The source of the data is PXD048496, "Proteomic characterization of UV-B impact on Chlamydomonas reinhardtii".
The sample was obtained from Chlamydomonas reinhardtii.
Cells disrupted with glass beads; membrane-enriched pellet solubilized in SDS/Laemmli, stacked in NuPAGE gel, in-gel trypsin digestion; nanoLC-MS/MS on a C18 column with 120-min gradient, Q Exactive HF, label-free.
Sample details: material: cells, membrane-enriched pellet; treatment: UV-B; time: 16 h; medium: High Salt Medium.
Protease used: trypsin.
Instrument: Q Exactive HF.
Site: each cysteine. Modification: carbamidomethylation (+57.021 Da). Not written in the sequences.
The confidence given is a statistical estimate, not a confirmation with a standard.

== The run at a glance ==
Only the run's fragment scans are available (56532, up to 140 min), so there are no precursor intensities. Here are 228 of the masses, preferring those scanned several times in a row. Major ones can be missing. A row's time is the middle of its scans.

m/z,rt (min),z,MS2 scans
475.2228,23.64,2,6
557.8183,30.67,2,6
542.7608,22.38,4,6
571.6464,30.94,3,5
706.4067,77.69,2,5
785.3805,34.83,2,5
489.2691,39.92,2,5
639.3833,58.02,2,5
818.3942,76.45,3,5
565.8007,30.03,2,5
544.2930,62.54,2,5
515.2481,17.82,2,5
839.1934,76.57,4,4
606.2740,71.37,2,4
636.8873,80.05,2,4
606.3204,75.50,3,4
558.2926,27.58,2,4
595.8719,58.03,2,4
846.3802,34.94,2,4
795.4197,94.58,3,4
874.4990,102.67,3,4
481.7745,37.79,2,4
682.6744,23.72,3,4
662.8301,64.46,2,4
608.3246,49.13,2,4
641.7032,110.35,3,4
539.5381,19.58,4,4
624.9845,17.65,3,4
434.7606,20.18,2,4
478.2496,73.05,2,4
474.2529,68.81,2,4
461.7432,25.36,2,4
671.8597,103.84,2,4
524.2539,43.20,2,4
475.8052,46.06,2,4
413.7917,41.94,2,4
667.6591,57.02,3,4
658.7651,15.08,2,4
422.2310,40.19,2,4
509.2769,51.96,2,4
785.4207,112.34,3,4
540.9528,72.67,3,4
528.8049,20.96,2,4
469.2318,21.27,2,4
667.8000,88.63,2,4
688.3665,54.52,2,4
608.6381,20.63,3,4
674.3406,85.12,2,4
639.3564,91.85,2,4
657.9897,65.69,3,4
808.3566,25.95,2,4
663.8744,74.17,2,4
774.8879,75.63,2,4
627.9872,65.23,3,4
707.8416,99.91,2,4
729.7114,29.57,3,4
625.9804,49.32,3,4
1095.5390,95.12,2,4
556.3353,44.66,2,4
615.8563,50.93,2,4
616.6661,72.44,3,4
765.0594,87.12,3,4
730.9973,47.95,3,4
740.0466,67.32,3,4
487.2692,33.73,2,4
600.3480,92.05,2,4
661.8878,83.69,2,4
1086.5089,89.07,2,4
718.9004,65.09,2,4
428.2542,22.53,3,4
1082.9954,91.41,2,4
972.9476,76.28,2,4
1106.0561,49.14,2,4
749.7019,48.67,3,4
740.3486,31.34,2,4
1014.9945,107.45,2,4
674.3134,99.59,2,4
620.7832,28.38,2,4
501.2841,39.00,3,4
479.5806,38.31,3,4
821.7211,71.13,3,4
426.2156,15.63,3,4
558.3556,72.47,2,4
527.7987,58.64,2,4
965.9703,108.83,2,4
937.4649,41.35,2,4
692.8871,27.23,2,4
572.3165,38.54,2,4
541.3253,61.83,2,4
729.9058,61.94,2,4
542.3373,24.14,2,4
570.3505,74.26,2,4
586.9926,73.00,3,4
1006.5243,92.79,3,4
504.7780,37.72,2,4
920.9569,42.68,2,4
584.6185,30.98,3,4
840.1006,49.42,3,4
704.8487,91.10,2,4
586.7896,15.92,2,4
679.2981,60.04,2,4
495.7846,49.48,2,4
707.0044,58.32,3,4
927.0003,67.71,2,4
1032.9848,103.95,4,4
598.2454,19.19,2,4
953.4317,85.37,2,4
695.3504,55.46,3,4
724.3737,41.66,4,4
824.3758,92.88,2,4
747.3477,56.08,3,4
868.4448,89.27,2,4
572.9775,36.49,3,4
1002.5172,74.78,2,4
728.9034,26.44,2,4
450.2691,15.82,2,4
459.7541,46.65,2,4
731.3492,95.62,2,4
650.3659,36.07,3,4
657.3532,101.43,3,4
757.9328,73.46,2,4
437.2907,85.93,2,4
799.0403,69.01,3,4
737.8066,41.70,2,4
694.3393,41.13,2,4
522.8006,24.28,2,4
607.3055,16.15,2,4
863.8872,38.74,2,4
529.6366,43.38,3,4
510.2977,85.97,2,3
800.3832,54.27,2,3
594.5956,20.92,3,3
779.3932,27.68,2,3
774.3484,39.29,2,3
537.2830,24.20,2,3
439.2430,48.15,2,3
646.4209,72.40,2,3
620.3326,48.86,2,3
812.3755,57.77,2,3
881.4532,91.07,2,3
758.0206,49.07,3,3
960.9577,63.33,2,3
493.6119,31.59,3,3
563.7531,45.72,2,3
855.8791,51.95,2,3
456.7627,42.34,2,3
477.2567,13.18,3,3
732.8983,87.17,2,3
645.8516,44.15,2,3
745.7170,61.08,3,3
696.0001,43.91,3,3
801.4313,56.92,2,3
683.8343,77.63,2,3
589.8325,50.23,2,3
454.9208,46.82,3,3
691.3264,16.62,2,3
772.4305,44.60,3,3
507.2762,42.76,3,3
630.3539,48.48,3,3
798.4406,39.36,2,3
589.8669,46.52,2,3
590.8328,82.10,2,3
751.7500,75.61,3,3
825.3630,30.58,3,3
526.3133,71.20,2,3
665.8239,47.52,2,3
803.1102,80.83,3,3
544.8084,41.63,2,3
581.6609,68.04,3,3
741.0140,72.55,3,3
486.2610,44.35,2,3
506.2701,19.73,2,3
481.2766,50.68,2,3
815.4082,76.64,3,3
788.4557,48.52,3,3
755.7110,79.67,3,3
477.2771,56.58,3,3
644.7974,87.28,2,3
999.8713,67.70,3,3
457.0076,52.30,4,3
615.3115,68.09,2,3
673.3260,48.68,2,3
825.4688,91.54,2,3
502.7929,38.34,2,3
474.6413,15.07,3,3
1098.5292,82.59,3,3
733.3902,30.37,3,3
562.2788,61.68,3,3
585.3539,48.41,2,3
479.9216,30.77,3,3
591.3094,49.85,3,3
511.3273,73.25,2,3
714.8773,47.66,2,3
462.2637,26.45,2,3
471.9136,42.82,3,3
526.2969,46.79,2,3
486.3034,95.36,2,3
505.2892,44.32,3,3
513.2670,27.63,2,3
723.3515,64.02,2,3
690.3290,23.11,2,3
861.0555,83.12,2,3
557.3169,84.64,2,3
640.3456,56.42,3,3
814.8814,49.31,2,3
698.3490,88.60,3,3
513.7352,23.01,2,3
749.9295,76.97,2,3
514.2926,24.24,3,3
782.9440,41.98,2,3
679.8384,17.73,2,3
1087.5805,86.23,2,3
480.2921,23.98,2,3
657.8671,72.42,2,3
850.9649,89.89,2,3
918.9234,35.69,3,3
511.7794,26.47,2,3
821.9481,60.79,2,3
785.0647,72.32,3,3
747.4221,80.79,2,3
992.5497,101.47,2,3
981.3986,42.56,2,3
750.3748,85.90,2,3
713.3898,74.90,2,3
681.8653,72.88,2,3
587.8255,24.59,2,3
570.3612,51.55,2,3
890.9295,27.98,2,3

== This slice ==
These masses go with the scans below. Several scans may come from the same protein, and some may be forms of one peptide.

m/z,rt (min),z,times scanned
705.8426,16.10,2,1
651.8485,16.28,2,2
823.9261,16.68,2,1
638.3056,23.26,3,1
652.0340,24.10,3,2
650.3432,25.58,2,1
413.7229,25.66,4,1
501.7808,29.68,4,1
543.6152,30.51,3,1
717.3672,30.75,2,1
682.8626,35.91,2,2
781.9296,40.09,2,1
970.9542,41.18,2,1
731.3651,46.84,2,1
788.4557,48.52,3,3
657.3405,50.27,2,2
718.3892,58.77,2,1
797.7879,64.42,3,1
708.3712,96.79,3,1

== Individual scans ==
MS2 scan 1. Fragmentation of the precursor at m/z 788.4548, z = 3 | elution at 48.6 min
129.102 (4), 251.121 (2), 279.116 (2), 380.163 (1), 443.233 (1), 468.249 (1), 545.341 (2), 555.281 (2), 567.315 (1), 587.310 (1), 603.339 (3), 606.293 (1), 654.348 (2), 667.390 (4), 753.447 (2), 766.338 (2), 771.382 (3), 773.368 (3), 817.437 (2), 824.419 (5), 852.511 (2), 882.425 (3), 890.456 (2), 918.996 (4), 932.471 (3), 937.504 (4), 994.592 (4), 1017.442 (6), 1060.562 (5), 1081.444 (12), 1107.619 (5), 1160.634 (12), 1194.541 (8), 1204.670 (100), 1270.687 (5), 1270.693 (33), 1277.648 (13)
Peak annotations: 129.102 y1-H2O, 567.315 internal PEVAAV, 603.339 y6, 753.447 b7, 817.437 y8, 852.511 b8, 918.996 y18^2+, 932.471 y9, 994.592 b10, 1060.562 y10, 1270.693 y12
Best hit: KVLVSPEVAAVPLKDVDGQLASK, 90%
Source protein: ATP syntase-associated protein ASA1 (Asa1, Q85KI7)

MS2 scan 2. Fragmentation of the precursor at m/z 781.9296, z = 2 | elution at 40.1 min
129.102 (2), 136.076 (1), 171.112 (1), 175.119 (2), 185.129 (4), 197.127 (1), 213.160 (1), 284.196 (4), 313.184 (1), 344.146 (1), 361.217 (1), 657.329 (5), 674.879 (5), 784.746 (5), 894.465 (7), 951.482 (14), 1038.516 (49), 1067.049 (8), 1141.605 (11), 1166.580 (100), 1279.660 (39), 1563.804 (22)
Peak annotations: 136.076 immonium Y, 171.112 internal AV, 175.119 y1, 185.129 b2, 213.160 internal VL, 284.196 b3, 894.465 y8, 951.482 y9, 1038.516 y10, 1166.580 y12, 1279.660 y13
Best hit: IAVLGASGYTGAEVVR, 90%
Source protein: Probable N-acetyl-gamma-glutamyl-phosphate reductase, chloroplastic (CHLRE_03g146187v5, A8J2X6)

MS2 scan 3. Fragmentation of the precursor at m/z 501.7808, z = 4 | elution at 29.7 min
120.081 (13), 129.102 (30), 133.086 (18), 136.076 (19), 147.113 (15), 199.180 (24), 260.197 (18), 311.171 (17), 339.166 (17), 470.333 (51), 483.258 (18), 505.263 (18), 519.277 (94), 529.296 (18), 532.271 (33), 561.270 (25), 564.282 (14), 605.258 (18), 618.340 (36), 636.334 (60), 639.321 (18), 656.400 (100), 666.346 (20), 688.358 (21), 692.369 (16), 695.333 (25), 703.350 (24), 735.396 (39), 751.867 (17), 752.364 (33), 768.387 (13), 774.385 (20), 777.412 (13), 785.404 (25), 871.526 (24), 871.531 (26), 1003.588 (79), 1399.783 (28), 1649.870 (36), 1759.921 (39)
Peak annotations: 129.102 y1-H2O, 136.076 immonium Y, 147.113 y1, 199.180 a2, 260.197 y2, 470.333 y4, 656.400 y6, 666.346 b12-NH3^2+, 871.526 y8, 1399.783 y13, 1649.870 y15, 1759.921 y16-H2O
Best hit: LLQSYKDLGDSKGEPLLK, 90%
Source protein: ATP syntase-associated protein ASA1 (Asa1, Q85KI7)

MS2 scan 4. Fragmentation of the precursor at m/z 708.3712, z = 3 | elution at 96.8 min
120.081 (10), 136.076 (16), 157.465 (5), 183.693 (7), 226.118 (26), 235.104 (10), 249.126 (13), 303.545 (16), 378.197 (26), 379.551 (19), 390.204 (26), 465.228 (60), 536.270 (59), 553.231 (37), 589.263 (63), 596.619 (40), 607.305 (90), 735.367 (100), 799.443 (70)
Peak annotations: 120.081 immonium F, 136.076 immonium Y, 226.118 internal PQ, 249.126 a2, 378.197 y4, 390.204 b3, 465.228 y5, 536.270 y6, 589.263 internal PQYAE, 607.305 y7, 735.367 y8, 799.443 b7
Best hit: FELLAPQYAELLQAASSGSK, 90%
Source protein: ATP syntase-associated protein ASA1 (Asa1, Q85KI7)

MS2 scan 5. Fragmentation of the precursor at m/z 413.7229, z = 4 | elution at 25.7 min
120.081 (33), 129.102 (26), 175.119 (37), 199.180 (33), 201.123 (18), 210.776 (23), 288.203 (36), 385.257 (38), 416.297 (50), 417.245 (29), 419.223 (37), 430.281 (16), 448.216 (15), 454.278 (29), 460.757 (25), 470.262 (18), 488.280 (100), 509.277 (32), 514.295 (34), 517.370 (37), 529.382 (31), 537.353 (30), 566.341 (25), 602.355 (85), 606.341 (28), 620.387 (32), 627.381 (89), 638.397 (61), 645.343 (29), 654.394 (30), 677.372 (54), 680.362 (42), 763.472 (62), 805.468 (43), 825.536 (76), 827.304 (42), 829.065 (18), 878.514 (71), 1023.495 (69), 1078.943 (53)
Peak annotations: 120.081 immonium F, 175.119 y1, 416.297 y3, 529.382 y4, 763.472 y6, 878.514 y7
Best hit: MSHHPALDSFLLKR, 90%
Source protein: ATP syntase-associated protein ASA1 (Asa1, Q85KI7)

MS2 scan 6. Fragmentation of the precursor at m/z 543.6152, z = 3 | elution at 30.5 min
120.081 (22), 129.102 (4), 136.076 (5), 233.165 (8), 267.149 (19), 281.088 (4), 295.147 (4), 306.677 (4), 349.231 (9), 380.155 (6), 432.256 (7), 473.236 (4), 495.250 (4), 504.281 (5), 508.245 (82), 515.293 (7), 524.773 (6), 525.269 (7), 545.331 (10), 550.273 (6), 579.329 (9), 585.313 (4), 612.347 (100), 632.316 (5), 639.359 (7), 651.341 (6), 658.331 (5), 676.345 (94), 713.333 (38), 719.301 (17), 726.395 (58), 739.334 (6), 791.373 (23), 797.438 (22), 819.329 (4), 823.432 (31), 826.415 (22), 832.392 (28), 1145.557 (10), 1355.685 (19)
Peak annotations: 120.081 immonium F, 281.088 b2, 295.147 y2-NH3, 380.155 b3, 504.281 y9-NH3^2+, 579.329 y5, 719.301 b6, 726.395 y6, 797.438 y7, 832.392 b7
Best hit: [Formyl]-DHVQPNLAFAPVHR, 40%
Source protein: Mitochondrial NADH:ubiquinone oxidoreductase 32 kDa subunit (Gclp1, Q6S7R7), if the peptide is right

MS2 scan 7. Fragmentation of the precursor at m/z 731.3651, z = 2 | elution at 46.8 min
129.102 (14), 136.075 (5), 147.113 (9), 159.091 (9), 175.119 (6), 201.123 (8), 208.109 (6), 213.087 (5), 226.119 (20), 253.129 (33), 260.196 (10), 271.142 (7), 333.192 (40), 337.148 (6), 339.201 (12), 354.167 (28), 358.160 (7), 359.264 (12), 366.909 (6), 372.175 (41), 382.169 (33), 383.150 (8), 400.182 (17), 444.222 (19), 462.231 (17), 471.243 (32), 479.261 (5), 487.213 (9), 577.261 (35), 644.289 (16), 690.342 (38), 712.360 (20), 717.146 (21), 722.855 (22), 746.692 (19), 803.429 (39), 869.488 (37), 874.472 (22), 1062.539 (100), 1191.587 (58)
Peak annotations: 129.102 y1-H2O, 147.113 y1, 159.091 immonium W, 253.129 b2-H2O, 271.142 b2, 333.192 y2, 358.160 internal LDE, 382.169 b3-H2O, 383.150 b3-NH3, 400.182 b3, 444.222 y3-H2O, 462.231 y3, 471.243 internal LLDE, 479.261 y8-H2O^2+, 487.213 b4, 577.261 y4, 690.342 y5, 722.855 prec-NH3^2+, 803.429 y6, 874.472 y7, 1062.539 y9, 1191.587 y10
Best hit: [Formyl]-NKESTALLDEWK, 90%
Source protein: ATP syntase-associated protein ASA1 (Asa1, Q85KI7)

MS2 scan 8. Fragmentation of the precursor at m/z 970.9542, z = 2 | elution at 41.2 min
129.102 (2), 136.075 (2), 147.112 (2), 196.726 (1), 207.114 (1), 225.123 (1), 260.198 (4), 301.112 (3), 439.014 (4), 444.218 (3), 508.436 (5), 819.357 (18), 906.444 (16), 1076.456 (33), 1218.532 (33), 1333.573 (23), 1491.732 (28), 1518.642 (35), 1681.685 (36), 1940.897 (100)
Peak annotations: 129.102 y1-H2O, 136.075 immonium Y, 147.112 y1, 260.198 y2, 301.112 internal ADN, 819.357 b7, 1076.456 b9, 1218.532 b11, 1333.573 b12, 1518.642 b14, 1681.685 b15, 1940.897 prec
Best hit: [Formyl]-SAEFRAEQEAADNAYLK, 35%
Source protein: ATP syntase-associated protein ASA1 (Asa1, Q85KI7), if the peptide is right

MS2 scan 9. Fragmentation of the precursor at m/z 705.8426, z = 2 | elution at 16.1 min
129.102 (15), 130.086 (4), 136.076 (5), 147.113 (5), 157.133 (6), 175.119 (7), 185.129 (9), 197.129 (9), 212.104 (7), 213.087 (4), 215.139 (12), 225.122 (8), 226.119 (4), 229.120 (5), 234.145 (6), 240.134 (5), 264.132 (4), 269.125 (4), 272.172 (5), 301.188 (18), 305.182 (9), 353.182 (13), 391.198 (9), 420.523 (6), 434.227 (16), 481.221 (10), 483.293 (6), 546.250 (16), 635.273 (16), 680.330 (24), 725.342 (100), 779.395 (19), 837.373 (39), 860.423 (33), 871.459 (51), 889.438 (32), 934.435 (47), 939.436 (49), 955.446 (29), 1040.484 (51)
Peak annotations: 129.102 y1-H2O, 130.086 y1-NH3, 136.076 immonium Y, 147.113 y1, 215.139 a2, 225.122 b2-H2O, 234.145 y2, 305.182 y3, 353.182 b3-H2O, 391.198 internal VYQ, 434.227 y4, 725.342 y6, 939.436 y8, 1040.484 y9
Best hit: ELQTDVYQEASK, 99%
Source protein: RRM domain-containing protein (CHLRE_07g352650v5, A0A2K3DLE6)

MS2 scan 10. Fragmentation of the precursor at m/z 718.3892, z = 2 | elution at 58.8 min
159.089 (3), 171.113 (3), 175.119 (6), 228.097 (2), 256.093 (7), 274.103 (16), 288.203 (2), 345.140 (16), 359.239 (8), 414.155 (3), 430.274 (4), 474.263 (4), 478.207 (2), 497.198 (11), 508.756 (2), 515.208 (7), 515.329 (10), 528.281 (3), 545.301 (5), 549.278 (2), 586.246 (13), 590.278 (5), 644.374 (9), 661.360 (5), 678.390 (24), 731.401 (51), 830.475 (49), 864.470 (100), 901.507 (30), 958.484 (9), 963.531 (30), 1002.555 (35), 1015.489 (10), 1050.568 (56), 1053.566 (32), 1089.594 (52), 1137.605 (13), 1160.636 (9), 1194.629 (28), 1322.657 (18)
Peak annotations: 159.089 immonium W, 171.113 b2, 175.119 y1, 288.203 y2, 478.207 internal WYGA, 515.329 y5, 661.360 y6-NH3, 678.390 y6, 864.470 y7, 963.531 y8, 1050.568 y9, 1137.605 y10, 1194.629 y11
Best hit: LGAGSSVWYGAVLR, 98%
Source protein: Mitochondrial NADH:ubiquinone oxidoreductase 32 kDa subunit (Gclp1, Q6S7R7)

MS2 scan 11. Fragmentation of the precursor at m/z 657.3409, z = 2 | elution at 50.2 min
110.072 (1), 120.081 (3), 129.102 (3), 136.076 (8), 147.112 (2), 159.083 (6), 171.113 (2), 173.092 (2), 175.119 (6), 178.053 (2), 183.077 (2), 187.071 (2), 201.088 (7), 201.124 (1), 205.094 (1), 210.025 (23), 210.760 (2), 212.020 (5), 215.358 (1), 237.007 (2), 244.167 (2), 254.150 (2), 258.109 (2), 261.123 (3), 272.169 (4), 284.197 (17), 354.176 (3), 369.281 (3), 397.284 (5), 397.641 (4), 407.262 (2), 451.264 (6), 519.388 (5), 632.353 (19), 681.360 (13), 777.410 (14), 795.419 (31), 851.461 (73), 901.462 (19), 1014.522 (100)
Peak annotations: 136.076 immonium Y, 171.113 internal AV, 173.092 a2, 175.119 y1, 183.077 b2-H2O, 201.088 b2, 451.264 y3, 681.360 y5, 777.410 y6-NH3, 851.461 y7, 1014.522 y8
Best hit: EAVYGLTELYR, 99%
Source protein: Probable N-acetyl-gamma-glutamyl-phosphate reductase, chloroplastic (CHLRE_03g146187v5, A8J2X6)

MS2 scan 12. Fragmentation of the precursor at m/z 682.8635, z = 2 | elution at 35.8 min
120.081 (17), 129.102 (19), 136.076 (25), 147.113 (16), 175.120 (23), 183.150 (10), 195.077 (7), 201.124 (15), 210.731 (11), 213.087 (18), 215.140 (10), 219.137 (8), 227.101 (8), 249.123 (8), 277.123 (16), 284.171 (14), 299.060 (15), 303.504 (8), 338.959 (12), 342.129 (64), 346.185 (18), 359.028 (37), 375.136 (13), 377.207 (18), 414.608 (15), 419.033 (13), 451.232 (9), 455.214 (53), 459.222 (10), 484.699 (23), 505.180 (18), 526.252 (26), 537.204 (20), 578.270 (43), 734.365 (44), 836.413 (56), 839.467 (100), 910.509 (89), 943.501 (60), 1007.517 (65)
Peak annotations: 129.102 y1-H2O, 147.113 y1, 195.077 b2-H2O, 213.087 b2, 284.171 y2, 342.129 b3, 455.214 b4, 526.252 b5, 839.467 y8, 910.509 y9
Best hit: [Formyl]-SPELAAAATQLHK, 85%
Source protein: RRM domain-containing protein (CHLRE_07g352650v5, A0A2K3DLE6)

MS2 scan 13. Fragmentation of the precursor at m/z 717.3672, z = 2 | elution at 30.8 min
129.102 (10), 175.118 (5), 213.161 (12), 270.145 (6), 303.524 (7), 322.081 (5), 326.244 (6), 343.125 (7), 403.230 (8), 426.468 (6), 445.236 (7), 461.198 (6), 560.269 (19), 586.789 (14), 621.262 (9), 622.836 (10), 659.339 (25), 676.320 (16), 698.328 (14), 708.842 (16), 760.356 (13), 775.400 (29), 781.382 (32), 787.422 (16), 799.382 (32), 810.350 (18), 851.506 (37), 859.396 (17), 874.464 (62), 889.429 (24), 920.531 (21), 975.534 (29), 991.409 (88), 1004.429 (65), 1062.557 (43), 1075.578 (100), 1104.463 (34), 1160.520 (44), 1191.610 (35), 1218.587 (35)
Against scan 7, the neutral mass is about 28.00 Da lighter. Recurring here: that scan's y7, y9 and y10.
Peak annotations: 129.102 y1-H2O, 560.269 b5, 708.842 prec-NH3^2+, 874.464 y7, 975.534 y8, 1062.557 y9, 1191.610 y10
Best hit: NKESTALLDEWK, 90%
Source protein: ATP syntase-associated protein ASA1 (Asa1, Q85KI7)

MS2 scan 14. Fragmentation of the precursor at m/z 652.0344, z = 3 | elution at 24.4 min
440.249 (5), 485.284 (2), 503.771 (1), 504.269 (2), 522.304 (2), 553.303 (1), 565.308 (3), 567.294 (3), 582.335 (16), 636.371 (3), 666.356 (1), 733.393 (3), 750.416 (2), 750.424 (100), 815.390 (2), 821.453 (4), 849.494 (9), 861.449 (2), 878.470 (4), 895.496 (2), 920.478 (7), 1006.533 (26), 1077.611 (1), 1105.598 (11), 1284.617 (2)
Peak annotations: 440.249 b4, 485.284 y5, 503.771 b10^2+, 553.303 b11^2+, 565.308 y6-NH3, 582.335 y6, 636.371 b6, 733.393 b7-NH3, 750.416 b7, 750.424 y8, 821.453 b8, 849.494 y9, 861.449 b9-NH3, 878.470 b9, 1006.533 b10, 1077.611 a11, 1105.598 b11
Best hit: KPDVPVNAGQVVPAPPAAAR, 99%
Source protein: Mitochondrial NADH:ubiquinone oxidoreductase 32 kDa subunit (Gclp1, Q6S7R7)

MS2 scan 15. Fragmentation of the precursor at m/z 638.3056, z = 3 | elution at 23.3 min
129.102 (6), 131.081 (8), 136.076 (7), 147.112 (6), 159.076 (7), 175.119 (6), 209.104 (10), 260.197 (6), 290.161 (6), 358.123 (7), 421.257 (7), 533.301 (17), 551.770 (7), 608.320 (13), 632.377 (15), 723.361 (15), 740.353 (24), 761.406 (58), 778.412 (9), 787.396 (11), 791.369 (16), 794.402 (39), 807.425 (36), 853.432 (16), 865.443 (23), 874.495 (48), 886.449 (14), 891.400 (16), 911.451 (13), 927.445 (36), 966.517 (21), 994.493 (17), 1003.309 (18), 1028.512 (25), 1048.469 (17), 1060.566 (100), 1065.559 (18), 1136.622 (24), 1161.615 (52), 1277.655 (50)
Peak annotations: 129.102 y1-H2O, 131.081 a2, 136.076 immonium Y, 147.112 y1, 159.076 b2, 260.197 y2, 723.361 y6, 791.369 b7, 794.402 y7, 865.443 y8, 994.493 y9, 1048.469 b9
Best hit: SAEFRAEQEAADNAYLK, 99%
Source protein: ATP syntase-associated protein ASA1 (Asa1, Q85KI7)
Likely also present: HAVIIYDDLSK [z=2] - 209.104 b2, 421.257 b4, 853.432 y7, 966.517 y8, 1136.622 y10

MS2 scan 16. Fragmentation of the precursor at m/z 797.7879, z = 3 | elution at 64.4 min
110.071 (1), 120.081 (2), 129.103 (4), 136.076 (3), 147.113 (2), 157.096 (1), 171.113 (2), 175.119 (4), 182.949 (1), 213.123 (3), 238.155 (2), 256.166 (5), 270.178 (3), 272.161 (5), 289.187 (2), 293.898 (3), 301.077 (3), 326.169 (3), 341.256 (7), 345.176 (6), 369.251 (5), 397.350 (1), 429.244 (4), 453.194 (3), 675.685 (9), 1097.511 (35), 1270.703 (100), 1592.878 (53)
Peak annotations: 129.103 a1, 147.113 y1, 157.096 b1, 171.113 internal VA, 238.155 b2-H2O, 256.166 b2, 272.161 internal LAS, 326.169 internal PEV, 341.256 a3, 369.251 b3, 1270.703 y12
Best hit: [Formyl]-KVLVSPEVAAVPLKDVDGQLASK, 30%; alternatively K[Formyl]VLVSPEVAAVPLKDVDGQLASK, 5%
Localization is not certain.
Source protein: ATP syntase-associated protein ASA1 (Asa1, Q85KI7), if the peptide is right

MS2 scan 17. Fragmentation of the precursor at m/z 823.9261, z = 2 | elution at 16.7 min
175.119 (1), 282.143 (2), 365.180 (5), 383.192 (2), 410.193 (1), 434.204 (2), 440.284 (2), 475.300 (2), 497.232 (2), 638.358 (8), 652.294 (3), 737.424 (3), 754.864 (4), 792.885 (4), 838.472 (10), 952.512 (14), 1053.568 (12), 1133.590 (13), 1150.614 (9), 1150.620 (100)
Peak annotations: 175.119 y1, 282.143 b3, 365.180 b4-H2O, 383.192 b4, 475.300 y4, 497.232 b5, 638.358 y5, 737.424 y6, 838.472 y7, 952.512 y8, 1053.568 y9, 1133.590 y10-NH3, 1150.620 y10
Best hit: [Gln->pyro-Glu]-QAVTNPTNTVYATKR, 99%
Source protein: Uncharacterized protein (CHLRE_09g393200v5, A0A2K3DDD4)

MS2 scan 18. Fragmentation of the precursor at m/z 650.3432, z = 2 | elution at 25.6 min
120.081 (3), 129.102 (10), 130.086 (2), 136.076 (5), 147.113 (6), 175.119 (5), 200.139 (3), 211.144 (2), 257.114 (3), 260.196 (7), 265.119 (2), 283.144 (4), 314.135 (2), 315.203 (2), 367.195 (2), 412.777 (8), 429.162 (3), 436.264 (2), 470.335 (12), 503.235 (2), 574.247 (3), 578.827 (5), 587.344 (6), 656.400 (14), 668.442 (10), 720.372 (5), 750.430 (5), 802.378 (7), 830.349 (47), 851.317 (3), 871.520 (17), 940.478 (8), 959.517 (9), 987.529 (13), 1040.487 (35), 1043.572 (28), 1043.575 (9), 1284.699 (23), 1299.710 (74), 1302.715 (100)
Relative to scan 3, this peptide measures about 704.42 Da lighter. Recurring here: that scan's y1, y2, y4, y6 and y8.
Peak annotations: 129.102 y1-H2O, 130.086 y1-NH3, 147.113 y1, 257.114 b2, 260.196 y2, 314.135 b3, 429.162 b4, 436.264 y8^2+, 470.335 y4, 578.827 y11^2+, 656.400 y6, 830.349 b8, 871.520 y8, 1040.487 b10, 1043.572 y10
Best hit: [Formyl]-DLGDSKGEPLLK, 90%
Source protein: ATP syntase-associated protein ASA1 (Asa1, Q85KI7)

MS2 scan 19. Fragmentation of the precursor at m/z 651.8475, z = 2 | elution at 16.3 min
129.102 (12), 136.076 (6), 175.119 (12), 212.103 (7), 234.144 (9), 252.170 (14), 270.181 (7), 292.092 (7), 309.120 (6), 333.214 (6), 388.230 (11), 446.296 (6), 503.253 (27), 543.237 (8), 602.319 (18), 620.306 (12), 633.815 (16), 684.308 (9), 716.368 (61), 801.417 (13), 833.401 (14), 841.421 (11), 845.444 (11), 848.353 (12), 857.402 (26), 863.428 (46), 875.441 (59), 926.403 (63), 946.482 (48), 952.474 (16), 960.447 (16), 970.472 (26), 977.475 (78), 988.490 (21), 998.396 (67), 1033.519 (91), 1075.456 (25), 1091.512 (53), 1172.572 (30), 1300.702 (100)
Peak annotations: 129.102 a1, 234.144 y2, 252.170 b2-H2O, 270.181 b2, 333.214 y3, 446.296 y4, 857.402 b8, 875.441 y8, 946.482 y9, 952.474 b9-H2O, 970.472 b9, 1033.519 y10
Best hit: [Formyl]-KLSAGDQELVSK, 70%
Source protein: ATP syntase-associated protein ASA1 (Asa1, Q85KI7), if the peptide is right

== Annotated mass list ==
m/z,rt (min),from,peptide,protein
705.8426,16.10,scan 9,ELQTDVYQEASK,RRM domain-containing protein (A0A2K3DLE6)
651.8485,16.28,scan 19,[Formyl]-KLSAGDQELVSK (uncertain),"Asa1, if the peptide is right"
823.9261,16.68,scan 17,[Gln->pyro-Glu]-QAVTNPTNTVYATKR,Uncharacterized protein (A0A2K3DDD4)
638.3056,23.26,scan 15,SAEFRAEQEAADNAYLK,Asa1
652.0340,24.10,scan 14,KPDVPVNAGQVVPAPPAAAR,Gclp1
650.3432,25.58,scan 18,[Formyl]-DLGDSKGEPLLK,Asa1
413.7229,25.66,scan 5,MSHHPALDSFLLKR,Asa1
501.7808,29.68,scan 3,LLQSYKDLGDSKGEPLLK,Asa1
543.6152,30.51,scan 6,[Formyl]-DHVQPNLAFAPVHR (only a guess),"Gclp1, if the peptide is right"
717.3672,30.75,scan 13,NKESTALLDEWK,Asa1
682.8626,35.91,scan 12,[Formyl]-SPELAAAATQLHK,RRM domain-containing protein (A0A2K3DLE6)
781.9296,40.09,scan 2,IAVLGASGYTGAEVVR,"Probable N-acetyl-gamma-glutamyl-phosphate reductase, chloroplastic (A8J2X6)"
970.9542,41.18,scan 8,[Formyl]-SAEFRAEQEAADNAYLK (only a guess),"Asa1, if the peptide is right"
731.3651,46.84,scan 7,[Formyl]-NKESTALLDEWK,Asa1
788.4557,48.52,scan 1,KVLVSPEVAAVPLKDVDGQLASK,Asa1
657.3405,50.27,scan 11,EAVYGLTELYR,"Probable N-acetyl-gamma-glutamyl-phosphate reductase, chloroplastic (A8J2X6)"
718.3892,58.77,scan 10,LGAGSSVWYGAVLR,Gclp1
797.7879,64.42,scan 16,[Formyl]-KVLVSPEVAAVPLKDVDGQLASK (only a guess),"Asa1, if the peptide is right"
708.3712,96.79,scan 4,FELLAPQYAELLQAASSGSK,Asa1

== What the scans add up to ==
- Scans 1, 3, 4, 5, 7, 13, 15 and 18: 7 peptides of ATP syntase-associated protein ASA1 (Asa1, Q85KI7). These scans cover residues 41-52, 64-81, 221-263, 269-282 and 406-422 of its 576 residues. Scans 8, 16 and 19 may belong here too.
- Scans 2 and 11: 2 peptides of Probable N-acetyl-gamma-glutamyl-phosphate reductase, chloroplastic (CHLRE_03g146187v5, A8J2X6). These scans cover residues 42-57 and 163-173 of its 383 residues.
- Scans 9 and 12: 2 peptides of RRM domain-containing protein (CHLRE_07g352650v5, A0A2K3DLE6). These scans cover residues 304-316 and 417-428 of its 502 residues.
- Scans 10 and 14: 2 peptides of Mitochondrial NADH:ubiquinone oxidoreductase 32 kDa subunit (Gclp1, Q6S7R7). These scans cover residues 73-92 and 122-135 of its 312 residues. Scan 6 may belong here too.